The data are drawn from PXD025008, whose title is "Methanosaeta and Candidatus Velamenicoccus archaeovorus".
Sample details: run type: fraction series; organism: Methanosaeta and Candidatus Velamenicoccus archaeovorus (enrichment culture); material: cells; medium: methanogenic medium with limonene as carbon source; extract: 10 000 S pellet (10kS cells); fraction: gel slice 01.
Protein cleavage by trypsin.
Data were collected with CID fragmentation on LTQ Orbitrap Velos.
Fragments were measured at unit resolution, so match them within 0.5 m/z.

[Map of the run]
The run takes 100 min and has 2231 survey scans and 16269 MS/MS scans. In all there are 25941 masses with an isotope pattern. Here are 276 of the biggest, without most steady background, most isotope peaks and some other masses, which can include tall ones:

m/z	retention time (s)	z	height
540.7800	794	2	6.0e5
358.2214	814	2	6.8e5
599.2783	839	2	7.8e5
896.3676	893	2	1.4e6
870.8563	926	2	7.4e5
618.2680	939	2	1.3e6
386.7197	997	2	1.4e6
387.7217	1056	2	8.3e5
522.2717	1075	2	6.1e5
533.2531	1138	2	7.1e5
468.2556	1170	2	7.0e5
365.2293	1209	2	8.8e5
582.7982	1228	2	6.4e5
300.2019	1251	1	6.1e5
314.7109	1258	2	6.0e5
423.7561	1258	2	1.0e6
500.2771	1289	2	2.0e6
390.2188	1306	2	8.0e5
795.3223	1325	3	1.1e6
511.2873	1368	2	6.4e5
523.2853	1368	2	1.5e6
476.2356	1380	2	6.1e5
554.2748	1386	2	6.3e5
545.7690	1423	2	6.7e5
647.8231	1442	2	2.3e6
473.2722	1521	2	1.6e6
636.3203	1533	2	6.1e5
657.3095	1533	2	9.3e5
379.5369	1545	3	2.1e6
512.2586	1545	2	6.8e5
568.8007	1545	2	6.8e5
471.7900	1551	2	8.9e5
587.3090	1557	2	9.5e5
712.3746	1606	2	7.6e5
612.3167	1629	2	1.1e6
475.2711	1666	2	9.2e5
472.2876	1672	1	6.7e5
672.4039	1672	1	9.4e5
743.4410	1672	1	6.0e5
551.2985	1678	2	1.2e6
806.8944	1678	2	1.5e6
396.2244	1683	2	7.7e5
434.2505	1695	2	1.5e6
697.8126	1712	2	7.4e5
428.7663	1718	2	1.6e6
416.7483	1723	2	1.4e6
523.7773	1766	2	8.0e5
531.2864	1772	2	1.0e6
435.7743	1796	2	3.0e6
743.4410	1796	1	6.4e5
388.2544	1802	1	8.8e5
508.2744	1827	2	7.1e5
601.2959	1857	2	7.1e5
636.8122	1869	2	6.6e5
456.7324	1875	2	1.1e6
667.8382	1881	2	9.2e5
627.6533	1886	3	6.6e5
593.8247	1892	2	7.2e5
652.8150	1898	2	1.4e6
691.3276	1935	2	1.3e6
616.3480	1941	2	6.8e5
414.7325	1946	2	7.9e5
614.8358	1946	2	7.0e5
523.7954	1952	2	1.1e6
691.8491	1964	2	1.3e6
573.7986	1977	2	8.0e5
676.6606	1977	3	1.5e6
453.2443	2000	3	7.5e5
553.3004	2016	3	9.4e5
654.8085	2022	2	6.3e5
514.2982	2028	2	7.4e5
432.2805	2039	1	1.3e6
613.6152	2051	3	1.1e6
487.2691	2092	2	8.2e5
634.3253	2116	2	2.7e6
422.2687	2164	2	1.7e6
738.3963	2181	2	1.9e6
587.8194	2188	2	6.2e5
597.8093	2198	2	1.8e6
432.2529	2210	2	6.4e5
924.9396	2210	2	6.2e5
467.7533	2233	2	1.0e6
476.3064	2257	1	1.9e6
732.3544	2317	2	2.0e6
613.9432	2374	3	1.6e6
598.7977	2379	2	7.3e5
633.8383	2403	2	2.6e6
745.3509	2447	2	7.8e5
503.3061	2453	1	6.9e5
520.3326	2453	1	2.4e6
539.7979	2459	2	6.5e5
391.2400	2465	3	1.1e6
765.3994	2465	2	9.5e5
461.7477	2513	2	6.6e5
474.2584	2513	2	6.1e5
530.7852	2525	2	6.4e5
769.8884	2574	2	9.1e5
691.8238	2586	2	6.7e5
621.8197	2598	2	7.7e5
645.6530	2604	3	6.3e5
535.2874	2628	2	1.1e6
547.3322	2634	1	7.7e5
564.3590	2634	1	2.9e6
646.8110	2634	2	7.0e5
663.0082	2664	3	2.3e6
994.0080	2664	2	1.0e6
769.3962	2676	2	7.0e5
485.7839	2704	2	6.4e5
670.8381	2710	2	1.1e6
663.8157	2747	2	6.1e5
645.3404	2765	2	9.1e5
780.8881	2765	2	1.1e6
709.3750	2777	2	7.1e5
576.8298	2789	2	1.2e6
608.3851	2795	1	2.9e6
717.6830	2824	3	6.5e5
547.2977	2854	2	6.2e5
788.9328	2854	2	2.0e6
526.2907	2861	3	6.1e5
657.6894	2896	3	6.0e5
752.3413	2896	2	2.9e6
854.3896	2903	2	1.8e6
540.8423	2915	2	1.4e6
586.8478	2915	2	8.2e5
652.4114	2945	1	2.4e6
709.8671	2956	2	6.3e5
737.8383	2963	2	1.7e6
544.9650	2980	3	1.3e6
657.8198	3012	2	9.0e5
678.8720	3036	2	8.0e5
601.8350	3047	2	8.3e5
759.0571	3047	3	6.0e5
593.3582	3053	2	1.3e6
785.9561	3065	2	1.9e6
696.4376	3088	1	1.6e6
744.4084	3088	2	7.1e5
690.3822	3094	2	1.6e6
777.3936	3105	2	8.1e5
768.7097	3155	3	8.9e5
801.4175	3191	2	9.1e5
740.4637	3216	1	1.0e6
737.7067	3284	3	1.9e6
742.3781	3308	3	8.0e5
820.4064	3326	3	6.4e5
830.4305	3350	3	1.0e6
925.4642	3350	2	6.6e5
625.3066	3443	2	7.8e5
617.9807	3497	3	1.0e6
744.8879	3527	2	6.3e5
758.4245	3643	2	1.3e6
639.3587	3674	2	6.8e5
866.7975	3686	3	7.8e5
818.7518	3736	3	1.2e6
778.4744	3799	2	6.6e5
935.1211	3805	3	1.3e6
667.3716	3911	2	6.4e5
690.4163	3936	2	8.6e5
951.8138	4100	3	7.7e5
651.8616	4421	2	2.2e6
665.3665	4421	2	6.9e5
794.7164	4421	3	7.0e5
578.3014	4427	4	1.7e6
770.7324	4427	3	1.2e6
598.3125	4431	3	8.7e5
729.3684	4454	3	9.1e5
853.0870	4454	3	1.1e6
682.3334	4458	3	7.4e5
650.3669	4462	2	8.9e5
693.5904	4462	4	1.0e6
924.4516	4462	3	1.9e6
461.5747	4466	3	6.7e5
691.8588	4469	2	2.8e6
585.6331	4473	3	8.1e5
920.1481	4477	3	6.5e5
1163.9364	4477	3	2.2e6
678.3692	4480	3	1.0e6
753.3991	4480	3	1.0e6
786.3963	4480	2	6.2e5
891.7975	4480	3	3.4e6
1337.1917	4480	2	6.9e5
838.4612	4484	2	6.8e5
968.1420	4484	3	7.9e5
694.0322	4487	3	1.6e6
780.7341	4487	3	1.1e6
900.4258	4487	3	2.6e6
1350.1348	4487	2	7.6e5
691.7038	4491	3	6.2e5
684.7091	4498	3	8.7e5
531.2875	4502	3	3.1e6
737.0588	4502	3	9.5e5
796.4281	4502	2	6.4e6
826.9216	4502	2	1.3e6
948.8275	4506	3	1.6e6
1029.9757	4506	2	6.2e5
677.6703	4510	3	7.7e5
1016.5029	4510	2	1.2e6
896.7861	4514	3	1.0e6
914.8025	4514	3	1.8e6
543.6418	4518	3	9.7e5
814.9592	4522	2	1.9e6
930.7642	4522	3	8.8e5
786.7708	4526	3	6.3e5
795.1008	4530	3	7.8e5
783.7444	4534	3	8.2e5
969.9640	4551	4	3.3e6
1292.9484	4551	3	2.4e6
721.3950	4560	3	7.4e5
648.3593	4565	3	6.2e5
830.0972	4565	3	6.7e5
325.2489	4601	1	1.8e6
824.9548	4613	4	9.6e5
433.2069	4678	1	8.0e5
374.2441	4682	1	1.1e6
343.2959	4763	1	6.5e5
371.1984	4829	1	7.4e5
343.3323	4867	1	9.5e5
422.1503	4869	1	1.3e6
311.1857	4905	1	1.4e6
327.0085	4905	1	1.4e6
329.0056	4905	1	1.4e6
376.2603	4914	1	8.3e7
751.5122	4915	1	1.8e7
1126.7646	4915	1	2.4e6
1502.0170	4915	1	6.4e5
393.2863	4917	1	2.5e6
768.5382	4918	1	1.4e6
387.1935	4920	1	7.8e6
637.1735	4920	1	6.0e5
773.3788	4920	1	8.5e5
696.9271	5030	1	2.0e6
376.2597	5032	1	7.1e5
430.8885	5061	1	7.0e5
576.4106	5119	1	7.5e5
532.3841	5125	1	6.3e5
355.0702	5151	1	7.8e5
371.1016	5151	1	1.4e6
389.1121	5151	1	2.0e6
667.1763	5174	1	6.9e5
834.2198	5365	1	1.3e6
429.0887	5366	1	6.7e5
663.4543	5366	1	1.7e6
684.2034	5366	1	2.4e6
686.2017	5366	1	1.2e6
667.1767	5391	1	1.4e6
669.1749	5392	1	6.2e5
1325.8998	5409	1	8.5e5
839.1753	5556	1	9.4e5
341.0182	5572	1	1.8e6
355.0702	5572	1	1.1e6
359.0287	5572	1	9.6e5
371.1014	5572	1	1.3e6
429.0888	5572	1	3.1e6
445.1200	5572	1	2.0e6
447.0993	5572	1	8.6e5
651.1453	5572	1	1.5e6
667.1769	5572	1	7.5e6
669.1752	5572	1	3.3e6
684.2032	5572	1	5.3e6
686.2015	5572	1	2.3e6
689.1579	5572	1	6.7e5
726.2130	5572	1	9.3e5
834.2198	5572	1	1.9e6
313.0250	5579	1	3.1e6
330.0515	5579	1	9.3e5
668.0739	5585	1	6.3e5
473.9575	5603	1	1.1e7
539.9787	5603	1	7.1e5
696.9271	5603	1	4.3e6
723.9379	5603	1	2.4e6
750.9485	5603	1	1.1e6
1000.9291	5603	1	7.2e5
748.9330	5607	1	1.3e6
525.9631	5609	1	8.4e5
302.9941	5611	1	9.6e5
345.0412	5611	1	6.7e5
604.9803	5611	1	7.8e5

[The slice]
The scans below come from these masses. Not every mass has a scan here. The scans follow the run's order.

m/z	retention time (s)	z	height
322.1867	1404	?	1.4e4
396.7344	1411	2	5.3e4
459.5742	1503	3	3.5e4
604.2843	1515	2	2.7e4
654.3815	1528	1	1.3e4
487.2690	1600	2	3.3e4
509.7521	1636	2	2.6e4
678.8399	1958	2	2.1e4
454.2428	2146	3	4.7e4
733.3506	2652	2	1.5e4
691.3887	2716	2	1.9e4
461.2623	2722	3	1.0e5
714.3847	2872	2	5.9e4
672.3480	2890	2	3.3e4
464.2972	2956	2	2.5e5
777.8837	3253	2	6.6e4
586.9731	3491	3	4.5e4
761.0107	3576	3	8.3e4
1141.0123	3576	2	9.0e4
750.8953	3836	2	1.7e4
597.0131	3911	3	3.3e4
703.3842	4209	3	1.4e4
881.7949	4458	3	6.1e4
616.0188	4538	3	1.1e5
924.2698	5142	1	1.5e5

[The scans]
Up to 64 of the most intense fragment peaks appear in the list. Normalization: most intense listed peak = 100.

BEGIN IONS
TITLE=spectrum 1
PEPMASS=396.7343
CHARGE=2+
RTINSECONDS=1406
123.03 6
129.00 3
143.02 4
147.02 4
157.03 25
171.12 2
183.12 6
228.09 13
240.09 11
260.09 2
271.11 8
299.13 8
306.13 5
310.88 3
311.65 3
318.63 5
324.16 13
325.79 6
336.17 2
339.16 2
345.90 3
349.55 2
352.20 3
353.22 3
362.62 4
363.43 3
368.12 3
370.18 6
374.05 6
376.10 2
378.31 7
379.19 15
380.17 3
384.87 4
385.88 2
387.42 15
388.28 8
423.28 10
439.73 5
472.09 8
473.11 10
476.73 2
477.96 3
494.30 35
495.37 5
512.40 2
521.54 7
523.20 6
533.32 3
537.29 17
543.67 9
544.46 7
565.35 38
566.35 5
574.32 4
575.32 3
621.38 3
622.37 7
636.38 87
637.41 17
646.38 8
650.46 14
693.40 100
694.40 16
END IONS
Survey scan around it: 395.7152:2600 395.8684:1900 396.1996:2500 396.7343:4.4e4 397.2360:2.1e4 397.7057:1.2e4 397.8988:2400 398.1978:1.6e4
Putative IDs:
#1 VGAAAYLK, 99%
Peak labels:
- y7, 693.40
- y6, 636.38
- y5, 565.35
- y4, 494.30
- b2, 157.03
- y6 isotope, 637.41
- y7 isotope, 694.40
- b3, 228.09
- y3, 423.28
- b4, 299.13
- b7, 646.38
- b5, 370.18
- y5 isotope, 566.35
- y4 isotope, 495.37
- y1, 147.02
- b5-H2O, 352.20
- b6, 533.32

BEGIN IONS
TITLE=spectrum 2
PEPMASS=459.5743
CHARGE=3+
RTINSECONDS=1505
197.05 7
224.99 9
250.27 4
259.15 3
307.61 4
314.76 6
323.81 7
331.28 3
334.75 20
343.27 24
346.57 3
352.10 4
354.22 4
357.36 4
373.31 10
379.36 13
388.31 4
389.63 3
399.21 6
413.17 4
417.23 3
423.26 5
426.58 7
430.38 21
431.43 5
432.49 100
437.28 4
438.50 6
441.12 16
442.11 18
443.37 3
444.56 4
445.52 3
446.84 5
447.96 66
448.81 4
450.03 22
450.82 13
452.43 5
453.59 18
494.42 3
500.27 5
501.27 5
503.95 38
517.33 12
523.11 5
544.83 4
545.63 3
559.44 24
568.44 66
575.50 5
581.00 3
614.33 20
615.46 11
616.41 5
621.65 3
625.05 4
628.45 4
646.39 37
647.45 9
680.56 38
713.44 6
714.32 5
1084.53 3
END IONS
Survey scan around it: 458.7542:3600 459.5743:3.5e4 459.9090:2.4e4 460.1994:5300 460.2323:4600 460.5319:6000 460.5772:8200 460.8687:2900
Putative IDs:
#1 QLEM(+15.99)NVEELKK, 99%
Peak labels:
- y9(2+), 568.44
- y8(2+), 503.95
- y5, 646.39
- y9-H2O(2+), 559.44
- a3, 343.27
- y7(2+), 430.38
- b5-H2O, 614.33
- p-H2O(3+), 453.59
- y9(3+), 379.36
- y4, 517.33
- b5-H2O isotope, 615.46
- y6(2+), 373.31
- y5 isotope, 647.45
- b2-NH3, 224.99
- y5(2+), 323.81
- b4-NH3, 501.27
- b3-NH3, 354.22
- y3, 388.31
- y10(2+), 625.05
- b9-H2O, 1084.53

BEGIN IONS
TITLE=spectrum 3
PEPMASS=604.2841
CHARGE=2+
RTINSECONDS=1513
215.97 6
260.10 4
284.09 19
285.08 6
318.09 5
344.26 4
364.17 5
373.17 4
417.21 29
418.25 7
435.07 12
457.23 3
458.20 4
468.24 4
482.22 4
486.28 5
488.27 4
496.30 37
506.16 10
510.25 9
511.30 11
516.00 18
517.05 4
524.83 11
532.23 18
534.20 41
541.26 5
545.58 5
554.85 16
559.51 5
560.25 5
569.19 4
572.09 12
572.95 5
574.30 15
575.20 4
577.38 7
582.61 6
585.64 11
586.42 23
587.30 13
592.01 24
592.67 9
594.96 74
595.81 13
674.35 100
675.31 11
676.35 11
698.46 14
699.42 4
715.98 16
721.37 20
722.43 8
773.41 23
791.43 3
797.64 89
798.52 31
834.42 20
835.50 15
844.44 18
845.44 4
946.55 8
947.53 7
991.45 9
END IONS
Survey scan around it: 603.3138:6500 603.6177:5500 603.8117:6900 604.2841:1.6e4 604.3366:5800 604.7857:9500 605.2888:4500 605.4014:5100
Putative IDs:
#1 SEM(+15.99)AVAADIER, 99%
Peak labels:
- y6, 674.35
- p-H2O(2+), 594.96
- b5, 534.20
- y9(2+), 496.30
- y3, 417.21
- y7, 773.41
- y8, 844.44
- y4, 532.23
- b4, 435.07
- b7, 676.35
- y6 isotope, 675.31
- a5, 506.16
- y9, 991.45
- y3 isotope, 418.25
- b3, 364.17
- y8 isotope, 845.44
- b8, 791.43

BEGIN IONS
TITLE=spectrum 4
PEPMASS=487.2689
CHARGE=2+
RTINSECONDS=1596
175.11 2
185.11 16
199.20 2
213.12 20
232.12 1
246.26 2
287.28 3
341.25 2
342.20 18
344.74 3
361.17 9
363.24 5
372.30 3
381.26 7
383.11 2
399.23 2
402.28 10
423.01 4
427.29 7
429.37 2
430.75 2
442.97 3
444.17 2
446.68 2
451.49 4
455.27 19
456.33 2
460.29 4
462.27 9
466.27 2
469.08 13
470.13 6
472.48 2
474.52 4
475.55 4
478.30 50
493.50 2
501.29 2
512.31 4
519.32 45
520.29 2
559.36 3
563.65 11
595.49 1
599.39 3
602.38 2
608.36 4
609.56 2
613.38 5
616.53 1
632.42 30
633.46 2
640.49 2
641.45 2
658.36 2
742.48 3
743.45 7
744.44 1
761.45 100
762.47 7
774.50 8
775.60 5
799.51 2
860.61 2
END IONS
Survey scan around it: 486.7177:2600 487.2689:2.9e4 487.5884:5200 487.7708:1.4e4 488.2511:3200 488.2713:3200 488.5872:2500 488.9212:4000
Putative IDs:
#1 LVEIGTGER, 99%
Peak labels:
- y7, 761.45
- p-H2O(2+), 478.30
- y5, 519.32
- y6, 632.42
- b2, 213.12
- b4, 455.27
- b3, 342.20
- a2, 185.11
- y3, 361.17
- y4, 462.27
- y7-H2O, 743.45
- a4, 427.29
- y7(2+), 381.26
- y7 isotope, 762.47
- b6, 613.38
- b5, 512.31
- y8(2+), 430.75
- y5 isotope, 520.29
- y5-H2O, 501.29
- y6 isotope, 633.46
- b4 isotope, 456.33
- y1, 175.11

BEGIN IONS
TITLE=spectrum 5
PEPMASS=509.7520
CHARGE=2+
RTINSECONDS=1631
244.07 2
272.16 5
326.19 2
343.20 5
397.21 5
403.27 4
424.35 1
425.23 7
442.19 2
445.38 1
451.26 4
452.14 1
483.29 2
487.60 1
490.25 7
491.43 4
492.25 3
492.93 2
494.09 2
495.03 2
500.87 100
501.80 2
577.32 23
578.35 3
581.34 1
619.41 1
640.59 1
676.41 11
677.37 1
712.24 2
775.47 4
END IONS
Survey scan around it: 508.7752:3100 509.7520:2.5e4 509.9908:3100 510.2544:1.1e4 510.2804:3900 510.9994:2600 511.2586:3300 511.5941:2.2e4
Putative IDs: no reliable match

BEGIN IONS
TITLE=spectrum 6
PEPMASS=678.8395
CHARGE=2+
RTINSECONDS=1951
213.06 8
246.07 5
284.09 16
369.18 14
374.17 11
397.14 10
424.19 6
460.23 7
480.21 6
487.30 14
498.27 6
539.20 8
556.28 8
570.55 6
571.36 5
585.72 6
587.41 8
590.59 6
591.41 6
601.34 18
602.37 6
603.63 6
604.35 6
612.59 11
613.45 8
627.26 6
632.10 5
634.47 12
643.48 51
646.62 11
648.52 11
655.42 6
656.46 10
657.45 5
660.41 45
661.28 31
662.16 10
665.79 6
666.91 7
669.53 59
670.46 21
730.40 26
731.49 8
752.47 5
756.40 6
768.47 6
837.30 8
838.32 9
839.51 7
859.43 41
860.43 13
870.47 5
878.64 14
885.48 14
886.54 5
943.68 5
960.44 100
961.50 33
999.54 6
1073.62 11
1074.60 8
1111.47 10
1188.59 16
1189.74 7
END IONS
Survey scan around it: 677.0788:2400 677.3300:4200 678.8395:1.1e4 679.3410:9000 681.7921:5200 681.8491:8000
Putative IDs:
#1 APDITEENLQAR, 99%
Peak labels:
- y8, 960.44
- p-H2O(2+), 669.53
- y11(2+), 643.48
- y7, 859.43
- y8 isotope, 961.50
- y6, 730.40
- y5, 601.34
- b3, 284.09
- y10, 1188.59
- a4, 369.18
- y4, 487.30
- y7 isotope, 860.43
- y11-H2O(2+), 634.47
- y9, 1073.62
- y3, 374.17
- b4, 397.14
- b10, 1111.47
- y9 isotope, 1074.60
- y6 isotope, 731.49
- y10 isotope, 1189.74
- b5, 498.27
- b5-H2O, 480.21
- y5 isotope, 602.37
- b6, 627.26
- b7, 756.40
- y2, 246.07
- b8, 870.47

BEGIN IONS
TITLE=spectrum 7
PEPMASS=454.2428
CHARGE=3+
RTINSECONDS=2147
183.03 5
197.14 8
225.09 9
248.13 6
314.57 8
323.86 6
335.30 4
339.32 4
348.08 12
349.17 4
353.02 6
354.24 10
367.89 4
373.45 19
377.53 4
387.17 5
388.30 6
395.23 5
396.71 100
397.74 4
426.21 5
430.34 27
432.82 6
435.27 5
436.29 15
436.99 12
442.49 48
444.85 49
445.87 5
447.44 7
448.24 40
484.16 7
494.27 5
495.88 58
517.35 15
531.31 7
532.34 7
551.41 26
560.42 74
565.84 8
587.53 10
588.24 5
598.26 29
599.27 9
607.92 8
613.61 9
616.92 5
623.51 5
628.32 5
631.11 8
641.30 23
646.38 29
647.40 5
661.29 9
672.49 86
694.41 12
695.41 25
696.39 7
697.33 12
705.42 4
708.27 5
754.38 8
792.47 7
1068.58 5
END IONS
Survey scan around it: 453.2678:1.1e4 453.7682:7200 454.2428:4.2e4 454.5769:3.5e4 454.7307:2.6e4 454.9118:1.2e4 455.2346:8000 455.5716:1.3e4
Relative to scan 2, this peptide measures about 15.99 Da lighter. Recurring here: that scan's y3, y4, y5, y5(2+), y6(2+) and y7(2+). Moved by the same mass, divided by the ion's charge: that scan's y8(2+) to 495.88, y9(2+) to 560.42, y10(2+) to 616.92.
Putative IDs:
#1 QLEMNVEELKK, 99%
Peak labels:
- y9(2+), 560.42
- y8(2+), 495.88
- p-H2O(3+), 448.24
- b5-H2O, 598.26
- y5, 646.38
- y7(2+), 430.34
- y9-H2O(2+), 551.41
- y6(2+), 373.45
- y4, 517.35
- b6-H2O, 697.33
- b3-NH3, 354.24
- b2-NH3, 225.09
- b5-H2O isotope, 599.27
- b10(2+) or y10-H2O(2+), 607.92
- b4-H2O, 484.16
- y3, 388.30
- y5(2+), 323.86
- y5 isotope, 647.40
- b9-H2O, 1068.58
- y10(2+), 616.92

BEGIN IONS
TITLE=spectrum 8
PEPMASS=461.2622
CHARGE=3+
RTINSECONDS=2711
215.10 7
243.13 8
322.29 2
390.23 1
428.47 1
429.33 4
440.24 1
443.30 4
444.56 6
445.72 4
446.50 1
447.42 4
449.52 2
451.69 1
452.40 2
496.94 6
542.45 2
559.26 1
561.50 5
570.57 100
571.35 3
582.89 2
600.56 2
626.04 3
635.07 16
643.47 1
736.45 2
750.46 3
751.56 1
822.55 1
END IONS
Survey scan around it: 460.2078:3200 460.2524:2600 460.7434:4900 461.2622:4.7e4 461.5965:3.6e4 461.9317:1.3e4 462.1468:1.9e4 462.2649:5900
Putative IDs:
#1 LEFVSYTLGKPK, 99%
Peak labels:
- y10(2+), 570.57
- y11(2+), 635.07
- b2, 243.13
- y4, 429.33
- y8(2+), 447.42
- y11-H2O(2+), 626.04
- y5, 542.45
- y6, 643.47

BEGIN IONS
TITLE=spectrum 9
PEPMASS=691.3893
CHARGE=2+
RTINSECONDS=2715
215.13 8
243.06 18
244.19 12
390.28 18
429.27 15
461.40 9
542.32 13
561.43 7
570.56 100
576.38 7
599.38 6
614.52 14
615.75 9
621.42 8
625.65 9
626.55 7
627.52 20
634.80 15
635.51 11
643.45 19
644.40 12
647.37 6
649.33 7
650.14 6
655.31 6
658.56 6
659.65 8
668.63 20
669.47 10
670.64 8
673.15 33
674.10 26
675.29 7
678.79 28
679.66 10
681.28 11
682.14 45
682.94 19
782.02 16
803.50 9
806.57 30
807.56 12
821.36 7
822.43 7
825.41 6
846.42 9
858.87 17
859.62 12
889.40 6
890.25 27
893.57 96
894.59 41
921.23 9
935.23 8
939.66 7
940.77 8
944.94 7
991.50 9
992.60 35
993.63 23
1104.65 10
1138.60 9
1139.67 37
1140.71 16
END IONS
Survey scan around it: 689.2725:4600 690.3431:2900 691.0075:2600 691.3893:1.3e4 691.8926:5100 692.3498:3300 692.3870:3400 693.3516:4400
The same neutral mass as scan 8, at another charge and at about the same time. The peaks in common include scan 8's b2, y4, y5, y6, y10(2+) and y11(2+).
Putative IDs:
#1 LEFVSYTLGKPK, 99%
Peak labels:
- y10(2+), 570.56
- y8, 893.57
- p-H2O(2+), 682.14
- y8 isotope, 894.59
- y10, 1139.67
- y9, 992.60
- y7, 806.57
- y9 isotope, 993.63
- y6, 643.45
- b3, 390.28
- b2, 243.06
- y10 isotope, 1140.71
- y11(2+), 634.80
- y4, 429.27
- y5, 542.32
- y2, 244.19
- y7 isotope, 807.56
- b10, 1138.60
- a4, 461.40
- a2, 215.13
- b5, 576.38

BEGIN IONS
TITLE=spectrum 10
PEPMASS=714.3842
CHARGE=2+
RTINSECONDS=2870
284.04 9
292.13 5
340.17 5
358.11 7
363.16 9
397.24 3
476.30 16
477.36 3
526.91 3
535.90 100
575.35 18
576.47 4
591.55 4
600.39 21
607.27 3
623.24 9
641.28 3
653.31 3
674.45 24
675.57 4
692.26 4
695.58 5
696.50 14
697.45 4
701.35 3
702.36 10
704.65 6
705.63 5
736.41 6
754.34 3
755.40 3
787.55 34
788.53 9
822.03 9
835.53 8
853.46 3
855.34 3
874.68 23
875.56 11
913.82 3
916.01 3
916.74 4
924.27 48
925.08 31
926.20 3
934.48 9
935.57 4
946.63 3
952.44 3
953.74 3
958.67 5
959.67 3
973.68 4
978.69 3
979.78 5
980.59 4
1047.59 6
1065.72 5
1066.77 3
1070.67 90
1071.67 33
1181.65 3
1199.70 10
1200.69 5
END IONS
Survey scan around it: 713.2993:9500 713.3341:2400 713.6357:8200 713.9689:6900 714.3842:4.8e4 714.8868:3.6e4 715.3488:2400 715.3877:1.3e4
Putative IDs:
#1 EVEPGEIVVITDK, 99%
Peak labels:
- y10(2+), 535.90
- y10, 1070.67
- y7, 787.55
- y10 isotope, 1071.67
- y6, 674.45
- y11(2+), 600.39
- y5, 575.35
- y4, 476.30
- y11, 1199.70
- y7 isotope, 788.53
- b6-H2O, 623.24
- y3, 363.16
- b9-H2O, 934.48
- b8-H2O, 835.53
- b3, 358.11
- b10-H2O, 1047.59
- b7-H2O, 736.41
- y11 isotope, 1200.69
- b3-H2O, 340.17
- b10, 1065.72
- y9, 973.68
- y6 isotope, 675.57
- y5 isotope, 576.47
- b9-H2O isotope, 935.57
- b7, 754.34
- b8, 853.46
- y4 isotope, 477.36
- b6, 641.28
- y11-H2O, 1181.65
- b9, 952.44
- b10 isotope, 1066.77

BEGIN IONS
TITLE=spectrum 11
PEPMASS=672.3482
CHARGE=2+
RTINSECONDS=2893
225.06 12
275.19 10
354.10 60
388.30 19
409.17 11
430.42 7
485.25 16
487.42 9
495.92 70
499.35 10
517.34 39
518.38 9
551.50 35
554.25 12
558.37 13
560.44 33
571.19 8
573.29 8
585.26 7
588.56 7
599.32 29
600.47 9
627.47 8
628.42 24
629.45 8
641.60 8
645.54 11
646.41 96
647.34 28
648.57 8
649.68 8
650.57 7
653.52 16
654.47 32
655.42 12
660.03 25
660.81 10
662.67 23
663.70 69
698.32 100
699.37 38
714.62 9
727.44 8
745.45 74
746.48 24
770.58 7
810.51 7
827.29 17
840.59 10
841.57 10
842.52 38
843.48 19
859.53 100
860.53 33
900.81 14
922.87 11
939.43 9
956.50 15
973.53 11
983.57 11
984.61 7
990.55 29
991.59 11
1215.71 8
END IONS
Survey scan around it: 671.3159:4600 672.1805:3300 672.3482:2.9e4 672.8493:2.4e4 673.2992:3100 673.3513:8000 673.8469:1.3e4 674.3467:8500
Against scan 7, the neutral mass is about 17.02 Da lighter. Shared peaks include that scan's y3, y4, y5, y7(2+), y8(2+) and y9(2+).
Putative IDs:
#1 (-17.03)-QLEMNVEELKK, 99%
Peak labels:
- b6, 698.32
- y7, 859.53
- y5, 646.41
- y6, 745.45
- y8(2+), 495.92
- p-H2O(2+), 663.70
- b3, 354.10
- y4, 517.34
- b6 isotope, 699.37
- y7 isotope, 860.53
- y9(2+), 560.44
- y8, 990.55
- b5, 599.32
- y5 isotope, 647.34
- y5-H2O, 628.42
- y6 isotope, 746.48
- y3, 388.30
- b7, 827.29
- b4, 485.25
- b8, 956.50
- b2, 225.06
- y8-NH3, 973.53
- y8 isotope, 991.59
- y4-H2O, 499.35
- y2, 275.19
- b5 isotope, 600.47
- y4 isotope, 518.38
- b8-NH3, 939.43
- y5-H2O isotope, 629.45
- a5, 571.19
- y6-H2O, 727.44
- b7-NH3, 810.51
- y7(2+), 430.42

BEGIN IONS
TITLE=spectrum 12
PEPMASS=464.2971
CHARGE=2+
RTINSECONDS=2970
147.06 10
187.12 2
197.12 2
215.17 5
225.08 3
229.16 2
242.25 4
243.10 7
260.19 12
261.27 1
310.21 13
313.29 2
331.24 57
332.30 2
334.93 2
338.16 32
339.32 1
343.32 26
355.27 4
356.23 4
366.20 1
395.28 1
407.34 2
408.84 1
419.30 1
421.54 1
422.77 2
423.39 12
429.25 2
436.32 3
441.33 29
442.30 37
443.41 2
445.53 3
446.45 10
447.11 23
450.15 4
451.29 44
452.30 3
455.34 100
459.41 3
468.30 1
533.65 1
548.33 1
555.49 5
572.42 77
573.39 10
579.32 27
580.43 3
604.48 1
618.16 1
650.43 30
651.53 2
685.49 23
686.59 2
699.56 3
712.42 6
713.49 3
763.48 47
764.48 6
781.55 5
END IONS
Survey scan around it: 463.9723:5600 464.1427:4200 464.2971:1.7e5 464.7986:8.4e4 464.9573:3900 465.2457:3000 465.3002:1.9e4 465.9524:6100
Putative IDs:
#1 ELILQALK, 95%
Peak labels:
- p-H2O(2+), 455.34
- y5, 572.42
- y3, 331.24
- b7-H2O, 763.48
- b4-H2O, 451.29
- y4-NH3, 442.30
- b3-H2O, 338.16
- b6-H2O, 650.43
- a4 or y4-H2O, 441.33
- b5-H2O, 579.32
- y6(2+), 343.32
- y6, 685.49
- y2, 260.19
- y5 isotope, 573.39
- y1, 147.06
- b2, 243.10
- a2, 215.17
- b3, 356.23
- y2-H2O, 242.25
- y4, 459.41
- b4-H2O isotope, 452.30
- b2-H2O, 225.08
- b6-H2O isotope, 651.53
- y4-NH3 isotope, 443.41
- y3-H2O, 313.29
- y6 isotope, 686.59

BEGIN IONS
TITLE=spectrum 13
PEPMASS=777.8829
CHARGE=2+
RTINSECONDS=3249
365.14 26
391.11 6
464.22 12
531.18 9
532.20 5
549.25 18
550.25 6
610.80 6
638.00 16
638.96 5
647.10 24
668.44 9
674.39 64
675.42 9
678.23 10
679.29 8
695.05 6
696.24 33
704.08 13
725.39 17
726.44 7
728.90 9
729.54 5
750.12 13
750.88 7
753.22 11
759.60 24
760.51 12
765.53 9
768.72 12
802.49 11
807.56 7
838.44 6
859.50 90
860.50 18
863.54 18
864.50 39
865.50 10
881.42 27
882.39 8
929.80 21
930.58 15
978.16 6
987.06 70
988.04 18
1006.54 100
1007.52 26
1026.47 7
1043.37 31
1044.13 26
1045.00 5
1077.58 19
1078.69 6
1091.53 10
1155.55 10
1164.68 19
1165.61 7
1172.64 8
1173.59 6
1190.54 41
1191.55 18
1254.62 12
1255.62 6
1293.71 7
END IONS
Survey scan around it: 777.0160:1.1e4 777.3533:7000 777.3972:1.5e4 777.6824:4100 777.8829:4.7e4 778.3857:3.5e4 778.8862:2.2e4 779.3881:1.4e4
Putative IDs:
#1 FDQSAFGQPIVSMK, 99%
Peak labels:
- y9, 1006.54
- y8, 859.50
- y6, 674.39
- b11, 1190.54
- b6, 696.24
- b8, 881.42
- y3, 365.14
- y9 isotope, 1007.52
- y12(2+), 647.10
- y10, 1077.58
- y11, 1164.68
- b11 isotope, 1191.55
- y8 isotope, 860.50
- b5, 549.25
- y12-H2O(2+), 638.00
- p-H2O(2+), 768.72
- y4, 464.22
- b7, 753.22
- y7, 802.49
- b10, 1091.53
- b6-H2O, 678.23
- b5-H2O, 531.18
- y6 isotope, 675.42
- b11-H2O, 1172.64
- b8 isotope, 882.39
- y11 isotope, 1165.61
- b3, 391.11
- b5 isotope, 550.25
- y10 isotope, 1078.69

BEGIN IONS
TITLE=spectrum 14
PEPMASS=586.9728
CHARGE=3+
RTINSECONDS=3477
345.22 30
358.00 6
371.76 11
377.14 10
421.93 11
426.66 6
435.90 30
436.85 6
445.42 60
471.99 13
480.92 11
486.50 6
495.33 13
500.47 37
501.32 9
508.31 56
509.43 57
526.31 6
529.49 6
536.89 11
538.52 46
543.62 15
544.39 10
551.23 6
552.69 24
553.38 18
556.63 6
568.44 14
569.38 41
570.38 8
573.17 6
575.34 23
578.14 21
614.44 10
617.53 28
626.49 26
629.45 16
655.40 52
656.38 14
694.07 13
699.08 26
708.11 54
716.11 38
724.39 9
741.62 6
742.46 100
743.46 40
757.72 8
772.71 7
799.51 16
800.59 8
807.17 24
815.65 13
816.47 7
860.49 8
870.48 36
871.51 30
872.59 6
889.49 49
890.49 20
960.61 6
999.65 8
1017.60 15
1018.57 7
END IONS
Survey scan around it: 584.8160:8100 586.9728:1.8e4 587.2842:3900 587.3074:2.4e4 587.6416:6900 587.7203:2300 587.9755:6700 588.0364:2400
Putative IDs:
#1 KAGSIGDIGAFSFYPTK, 99%
Peak labels:
- y6 or b8, 742.46
- y7(2+), 445.42
- y9(2+) or b11(2+), 509.43
- y4, 508.31
- b14(2+), 708.11
- y5, 655.40
- y7, 889.49
- b11-H2O(2+) or y9-H2O(2+), 500.47
- b10, 870.48
- y3, 345.22
- b10(2+), 435.90
- b13-H2O(2+), 617.53
- b14-H2O(2+), 699.08
- b13(2+), 626.49
- b12(2+), 552.69
- b16(2+) or y16-H2O(2+), 807.17
- y7 isotope, 890.49
- b7, 629.45
- b9, 799.51
- b11 or y9, 1017.60
- y5 isotope, 656.38
- y8(2+), 480.92
- b8(2+) or y6(2+), 371.76
- y6-H2O or b8-H2O, 724.39
- b9 isotope, 800.59
- y8, 960.61

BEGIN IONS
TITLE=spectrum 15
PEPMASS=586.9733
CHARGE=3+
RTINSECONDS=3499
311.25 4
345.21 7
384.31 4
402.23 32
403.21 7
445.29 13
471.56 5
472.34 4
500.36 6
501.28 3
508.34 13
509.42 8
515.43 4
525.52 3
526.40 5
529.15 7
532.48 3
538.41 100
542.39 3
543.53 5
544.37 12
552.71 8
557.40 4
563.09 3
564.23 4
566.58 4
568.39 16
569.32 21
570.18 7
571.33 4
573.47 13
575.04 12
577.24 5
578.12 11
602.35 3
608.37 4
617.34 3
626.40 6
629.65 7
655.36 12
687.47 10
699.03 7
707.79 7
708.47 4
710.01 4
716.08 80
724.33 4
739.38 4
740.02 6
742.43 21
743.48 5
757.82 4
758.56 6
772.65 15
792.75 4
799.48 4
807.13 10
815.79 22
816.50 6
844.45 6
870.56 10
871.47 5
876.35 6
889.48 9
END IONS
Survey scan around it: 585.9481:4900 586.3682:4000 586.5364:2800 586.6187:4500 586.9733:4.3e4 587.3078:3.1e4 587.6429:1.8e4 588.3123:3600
Putative IDs: unidentified

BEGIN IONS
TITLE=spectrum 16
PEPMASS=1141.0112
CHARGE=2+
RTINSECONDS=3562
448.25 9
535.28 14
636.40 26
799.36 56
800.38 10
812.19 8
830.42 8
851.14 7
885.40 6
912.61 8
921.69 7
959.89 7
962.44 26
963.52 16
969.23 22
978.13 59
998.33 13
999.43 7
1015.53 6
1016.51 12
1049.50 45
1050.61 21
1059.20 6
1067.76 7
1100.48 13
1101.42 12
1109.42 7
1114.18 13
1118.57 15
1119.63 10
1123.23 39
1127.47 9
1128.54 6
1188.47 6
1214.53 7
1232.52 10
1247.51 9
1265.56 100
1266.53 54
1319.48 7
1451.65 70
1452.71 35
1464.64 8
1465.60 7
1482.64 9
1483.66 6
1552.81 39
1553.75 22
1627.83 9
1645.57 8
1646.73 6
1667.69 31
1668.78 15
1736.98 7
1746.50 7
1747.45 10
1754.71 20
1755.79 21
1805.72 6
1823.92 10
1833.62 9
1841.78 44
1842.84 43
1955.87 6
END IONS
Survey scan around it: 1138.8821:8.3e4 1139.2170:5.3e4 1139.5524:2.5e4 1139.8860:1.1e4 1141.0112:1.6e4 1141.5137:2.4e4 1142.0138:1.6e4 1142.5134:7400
Putative IDs:
#1 YYISSDTWESSYYTSTLSK, 99%
Peak labels:
- y11, 1265.56
- y12, 1451.65
- y17(2+), 978.13
- y7, 799.36
- y11 isotope, 1266.53
- y9, 1049.50
- y16, 1841.78
- y16 isotope, 1842.84
- y13, 1552.81
- y12 isotope, 1452.71
- y14, 1667.69
- y6, 636.40
- y8, 962.44
- y13 isotope, 1553.75
- y15 isotope, 1755.79
- y9 isotope, 1050.61
- y15, 1754.71
- y8 isotope, 963.52
- y14 isotope, 1668.78
- y10-H2O, 1118.57
- y5, 535.28
- b8-H2O, 998.33
- b8, 1016.51
- b10, 1232.52
- y7 isotope, 800.38
- y10-H2O isotope, 1119.63
- y11-H2O, 1247.51
- b9-H2O, 1127.47
- b15, 1833.62
- y4, 448.25
- b12, 1482.64
- b12-H2O, 1464.64
- y16-H2O(2+), 912.61
- b7-H2O, 812.19
- b7, 830.42
- b13, 1645.57
- b11, 1319.48
- b10-H2O, 1214.53
- b13 isotope, 1646.73
- a15, 1805.72
- b12 isotope, 1483.66
- b9-H2O isotope, 1128.54

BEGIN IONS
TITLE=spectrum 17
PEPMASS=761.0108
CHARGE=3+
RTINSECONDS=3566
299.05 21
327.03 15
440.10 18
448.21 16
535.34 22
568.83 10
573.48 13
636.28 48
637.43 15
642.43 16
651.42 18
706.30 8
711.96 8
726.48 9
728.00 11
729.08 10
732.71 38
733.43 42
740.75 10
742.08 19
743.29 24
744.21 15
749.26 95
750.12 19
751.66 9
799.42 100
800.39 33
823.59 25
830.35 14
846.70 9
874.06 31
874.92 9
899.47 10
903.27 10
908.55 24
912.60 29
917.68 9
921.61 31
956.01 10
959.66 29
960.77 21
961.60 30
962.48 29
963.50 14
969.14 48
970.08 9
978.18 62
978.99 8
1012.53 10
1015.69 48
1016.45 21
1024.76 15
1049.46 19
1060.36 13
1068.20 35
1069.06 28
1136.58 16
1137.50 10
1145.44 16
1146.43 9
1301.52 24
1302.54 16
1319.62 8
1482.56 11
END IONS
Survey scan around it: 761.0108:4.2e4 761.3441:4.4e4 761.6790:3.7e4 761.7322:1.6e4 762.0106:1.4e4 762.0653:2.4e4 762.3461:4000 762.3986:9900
Same neutral mass as scan 16, at another charge and at about the same time. Shared peaks include that scan's b12, y4, y5, y6, y7, y8, y9 and y17(2+).
Putative IDs:
#1 YYISSDTWESSYYTSTLSK, 99%
Peak labels:
- y7, 799.42
- y17(2+), 978.18
- y17-H2O(2+), 969.14
- y6, 636.28
- b17-H2O(2+), 1015.69
- b12-H2O(2+), 732.71
- b18(2+), 1068.20
- y7 isotope, 800.39
- b14(2+), 874.06
- y16(2+), 921.61
- y8, 962.48
- y16-H2O(2+), 912.60
- b13(2+), 823.59
- b15-H2O(2+), 908.55
- b11-H2O, 1301.52
- y5, 535.34
- a2, 299.05
- b12(2+), 742.08
- y9, 1049.46
- b11-H2O(2+), 651.42
- b3, 440.10
- y10, 1136.58
- b11-H2O isotope, 1302.54
- b9, 1145.44
- y4, 448.21
- b17(2+), 1024.76
- b2, 327.03
- y6 isotope, 637.43
- b7, 830.35
- y8 isotope, 963.50
- b9(2+), 573.48
- b12, 1482.56
- y10 isotope, 1137.50
- y10(2+), 568.83
- b15(2+), 917.68
- y12(2+), 726.48
- b9 isotope, 1146.43
- b11, 1319.62

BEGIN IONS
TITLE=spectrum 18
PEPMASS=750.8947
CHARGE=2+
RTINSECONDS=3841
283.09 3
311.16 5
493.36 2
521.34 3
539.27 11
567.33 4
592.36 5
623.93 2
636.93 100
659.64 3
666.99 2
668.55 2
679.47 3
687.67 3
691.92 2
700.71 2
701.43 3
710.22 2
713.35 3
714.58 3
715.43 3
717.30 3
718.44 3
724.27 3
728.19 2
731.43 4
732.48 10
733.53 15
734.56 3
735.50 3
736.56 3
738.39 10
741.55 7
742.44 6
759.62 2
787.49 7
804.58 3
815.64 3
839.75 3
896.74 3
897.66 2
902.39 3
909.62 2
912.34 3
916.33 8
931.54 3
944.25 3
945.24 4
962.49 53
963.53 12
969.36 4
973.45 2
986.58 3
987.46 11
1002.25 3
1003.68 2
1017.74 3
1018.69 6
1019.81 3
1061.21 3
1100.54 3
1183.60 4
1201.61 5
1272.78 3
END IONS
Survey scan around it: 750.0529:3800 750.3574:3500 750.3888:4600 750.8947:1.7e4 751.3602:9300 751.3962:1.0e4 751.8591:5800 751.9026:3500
Putative IDs:
#1 EVPGGVPGFEPFIR, 80%
Peak labels:
- y12(2+), 636.93
- y8, 962.49
- y8 isotope, 963.53
- b6, 539.27
- b10, 969.36
- b6-H2O, 521.34
- y10-H2O, 1100.54
- y12, 1272.78

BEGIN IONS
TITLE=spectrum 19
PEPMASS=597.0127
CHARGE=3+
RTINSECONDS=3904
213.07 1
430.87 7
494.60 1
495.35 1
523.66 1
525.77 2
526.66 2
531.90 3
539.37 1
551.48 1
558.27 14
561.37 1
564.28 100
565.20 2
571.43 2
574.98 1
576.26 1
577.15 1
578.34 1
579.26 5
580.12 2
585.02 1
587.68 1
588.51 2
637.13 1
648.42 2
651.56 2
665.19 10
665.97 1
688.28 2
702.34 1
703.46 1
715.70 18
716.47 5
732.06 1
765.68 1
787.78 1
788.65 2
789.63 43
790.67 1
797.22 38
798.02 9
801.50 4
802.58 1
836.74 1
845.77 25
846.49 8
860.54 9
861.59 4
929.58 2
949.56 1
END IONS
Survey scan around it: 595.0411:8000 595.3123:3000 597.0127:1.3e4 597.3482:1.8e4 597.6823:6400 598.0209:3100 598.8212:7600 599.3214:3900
Putative IDs:
#1 VPYTGGLLKPDALGFLK, 99%
Peak labels:
- y16(3+), 564.28
- y15(2+), 797.22
- y16(2+), 845.77
- y14(2+), 715.70
- y16-H2O(3+) or b6-NH3, 558.27
- y13(2+), 665.19
- y8, 860.54
- y8(2+), 430.87
- b8, 801.50
- y8 isotope, 861.59
- y15(3+), 531.90
- y15-H2O(3+), 525.77
- b8 isotope, 802.58

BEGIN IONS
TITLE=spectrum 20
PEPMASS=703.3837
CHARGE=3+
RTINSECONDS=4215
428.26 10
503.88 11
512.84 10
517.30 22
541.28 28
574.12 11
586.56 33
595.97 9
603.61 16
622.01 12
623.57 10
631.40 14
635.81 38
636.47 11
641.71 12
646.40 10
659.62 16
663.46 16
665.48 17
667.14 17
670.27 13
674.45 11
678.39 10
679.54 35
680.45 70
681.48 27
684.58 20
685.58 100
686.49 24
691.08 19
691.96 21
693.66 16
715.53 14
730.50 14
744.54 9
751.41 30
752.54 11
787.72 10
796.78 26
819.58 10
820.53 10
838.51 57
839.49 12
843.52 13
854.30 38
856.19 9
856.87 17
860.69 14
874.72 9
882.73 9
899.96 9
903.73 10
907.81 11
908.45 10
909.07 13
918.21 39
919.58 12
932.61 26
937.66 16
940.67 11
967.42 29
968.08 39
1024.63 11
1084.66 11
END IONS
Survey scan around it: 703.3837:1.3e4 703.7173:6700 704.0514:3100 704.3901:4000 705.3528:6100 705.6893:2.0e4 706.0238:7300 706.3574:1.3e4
Putative IDs:
#1 KADILPSVTVFVSAYNEVR, 99%
Peak labels:
- y5, 680.45
- y7, 838.51
- b17(2+), 918.21
- b12(2+), 635.81
- b13(2+), 679.54
- b11(2+), 586.56
- y6, 751.41
- y5 isotope, 681.48
- b15(2+), 796.78
- y4, 517.30
- y8, 937.66
- y7 isotope, 839.49
- y9, 1084.66
- b10, 1024.63
- y6 isotope, 752.54
- b4, 428.26
- b10(2+), 512.84

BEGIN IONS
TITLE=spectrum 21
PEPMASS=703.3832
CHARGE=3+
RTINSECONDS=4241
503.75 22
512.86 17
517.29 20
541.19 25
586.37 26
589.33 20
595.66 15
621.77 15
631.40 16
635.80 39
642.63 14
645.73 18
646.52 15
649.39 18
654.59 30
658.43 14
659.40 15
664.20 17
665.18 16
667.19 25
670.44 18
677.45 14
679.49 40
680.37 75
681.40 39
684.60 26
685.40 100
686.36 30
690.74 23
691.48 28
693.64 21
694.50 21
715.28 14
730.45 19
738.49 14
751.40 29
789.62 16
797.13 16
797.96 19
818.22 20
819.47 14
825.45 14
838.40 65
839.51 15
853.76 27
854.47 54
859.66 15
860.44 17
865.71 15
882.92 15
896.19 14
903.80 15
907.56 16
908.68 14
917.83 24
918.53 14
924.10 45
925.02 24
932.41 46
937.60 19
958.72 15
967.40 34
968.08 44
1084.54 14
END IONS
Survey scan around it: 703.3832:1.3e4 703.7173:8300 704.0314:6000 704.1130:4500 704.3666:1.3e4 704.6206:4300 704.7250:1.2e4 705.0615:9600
Same precursor as scan 20 and at about the same time. Shared peaks include that scan's b12(2+), b13(2+), y4, y5, y6, y7, y8 and y9.
Putative IDs:
#1 KADILPSVTVFVSAYNEVR, 99%
Peak labels:
- y5, 680.37
- y7, 838.40
- b13(2+), 679.49
- b12(2+), 635.80
- y5 isotope, 681.40
- b18(2+), 967.40
- y6, 751.40
- b16(2+), 853.76
- b11(2+), 586.37
- y4, 517.29
- y8, 937.60
- b10(2+), 512.86
- y7 isotope, 839.51
- y9, 1084.54

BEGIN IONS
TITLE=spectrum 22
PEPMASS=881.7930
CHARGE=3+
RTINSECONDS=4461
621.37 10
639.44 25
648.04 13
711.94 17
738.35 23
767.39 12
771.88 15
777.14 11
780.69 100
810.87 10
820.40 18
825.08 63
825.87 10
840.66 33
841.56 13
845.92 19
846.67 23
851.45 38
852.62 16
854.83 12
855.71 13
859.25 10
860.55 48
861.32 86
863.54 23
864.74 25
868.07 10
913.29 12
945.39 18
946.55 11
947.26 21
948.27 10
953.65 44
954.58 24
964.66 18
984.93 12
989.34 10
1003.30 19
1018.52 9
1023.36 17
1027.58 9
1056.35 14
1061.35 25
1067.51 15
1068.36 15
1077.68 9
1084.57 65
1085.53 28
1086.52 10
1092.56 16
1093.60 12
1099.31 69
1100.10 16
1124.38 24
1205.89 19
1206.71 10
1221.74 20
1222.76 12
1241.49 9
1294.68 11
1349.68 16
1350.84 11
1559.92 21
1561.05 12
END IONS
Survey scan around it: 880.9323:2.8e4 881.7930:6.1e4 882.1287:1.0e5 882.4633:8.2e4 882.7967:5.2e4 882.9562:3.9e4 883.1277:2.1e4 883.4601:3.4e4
Putative IDs:
#1 LPDRDDIQMPIQEQLIVELYSK, 99%
Peak labels:
- y13(2+), 780.69
- b9, 1084.57
- b16(2+) or b8, 953.65
- y7, 851.45
- b14(2+), 840.66
- b9 isotope, 1085.53
- y5, 639.44
- b19(2+), 1124.38
- y6, 738.35
- y13, 1559.92
- y10, 1221.74
- b17(2+), 1003.30
- y14(2+), 845.92
- b20(2+), 1205.89
- y8, 964.66
- b12(2+), 711.94
- y11, 1349.68
- y9, 1092.56
- y7 isotope, 852.62
- b18(2+) or b9-NH3, 1067.51
- b11(2+), 648.04
- y13 isotope, 1561.05
- y10 isotope, 1222.76
- y9 isotope, 1093.60
- y11 isotope, 1350.84
- b11, 1294.68
- y5-H2O, 621.37

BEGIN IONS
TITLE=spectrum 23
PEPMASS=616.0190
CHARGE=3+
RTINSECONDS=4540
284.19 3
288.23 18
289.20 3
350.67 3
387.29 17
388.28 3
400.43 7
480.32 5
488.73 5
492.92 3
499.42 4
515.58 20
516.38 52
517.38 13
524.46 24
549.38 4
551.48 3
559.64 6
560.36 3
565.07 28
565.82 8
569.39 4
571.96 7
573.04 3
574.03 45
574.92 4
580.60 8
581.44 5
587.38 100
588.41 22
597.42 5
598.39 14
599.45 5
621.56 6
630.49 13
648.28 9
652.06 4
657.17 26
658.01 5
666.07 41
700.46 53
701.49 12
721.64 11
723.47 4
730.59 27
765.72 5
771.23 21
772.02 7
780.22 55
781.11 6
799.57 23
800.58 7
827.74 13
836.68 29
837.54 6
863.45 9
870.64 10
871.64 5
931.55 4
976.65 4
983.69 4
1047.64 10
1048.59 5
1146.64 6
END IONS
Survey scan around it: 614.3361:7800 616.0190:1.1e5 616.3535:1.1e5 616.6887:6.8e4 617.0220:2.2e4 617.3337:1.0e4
Putative IDs:
#1 SKDFNTAVLAVLAEVIR, 99%
Peak labels:
- y5, 587.38
- b15(2+), 780.22
- y6, 700.46
- y4, 516.38
- b11(2+), 574.03
- b13(2+), 666.07
- b16(2+), 836.68
- b11-H2O(2+), 565.07
- b14(2+), 730.59
- b13-H2O(2+), 657.17
- b10(2+), 524.46
- y7, 799.57
- y5 isotope, 588.41
- b15-H2O(2+), 771.23
- b10-H2O(2+), 515.58
- y2, 288.23
- y3, 387.29
- b16-H2O(2+), 827.74
- y4 isotope, 517.38
- b12(2+), 630.49
- y6 isotope, 701.49
- b14-H2O(2+), 721.64
- b10, 1047.64
- y8, 870.64
- b8, 863.45
- y7(2+), 400.43
- y7 isotope, 800.58
- b11, 1146.64
- b10 isotope, 1048.59
- y8 isotope, 871.64
- b9(2+), 488.73
- y4-NH3, 499.42
- b9, 976.65
- y5-H2O, 569.39
- y9, 983.69
- y3 isotope, 388.28

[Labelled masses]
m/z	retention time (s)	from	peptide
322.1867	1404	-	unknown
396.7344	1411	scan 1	VGAAAYLK
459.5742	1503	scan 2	QLEM(+15.99)NVEELKK
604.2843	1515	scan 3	SEM(+15.99)AVAADIER
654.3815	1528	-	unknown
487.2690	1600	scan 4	LVEIGTGER
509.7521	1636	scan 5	unknown
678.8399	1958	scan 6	APDITEENLQAR
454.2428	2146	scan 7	QLEMNVEELKK
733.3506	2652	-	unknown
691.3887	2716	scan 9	LEFVSYTLGKPK
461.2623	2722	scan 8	LEFVSYTLGKPK
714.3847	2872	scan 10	EVEPGEIVVITDK
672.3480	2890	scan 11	(-17.03)-QLEMNVEELKK
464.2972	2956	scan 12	ELILQALK
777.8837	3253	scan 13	FDQSAFGQPIVSMK
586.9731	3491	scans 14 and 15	KAGSIGDIGAFSFYPTK
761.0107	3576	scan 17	YYISSDTWESSYYTSTLSK
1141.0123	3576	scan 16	YYISSDTWESSYYTSTLSK
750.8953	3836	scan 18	EVPGGVPGFEPFIR (uncertain)
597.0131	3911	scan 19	VPYTGGLLKPDALGFLK
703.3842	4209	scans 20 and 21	KADILPSVTVFVSAYNEVR
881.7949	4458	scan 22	LPDRDDIQMPIQEQLIVELYSK
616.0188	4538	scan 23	SKDFNTAVLAVLAEVIR
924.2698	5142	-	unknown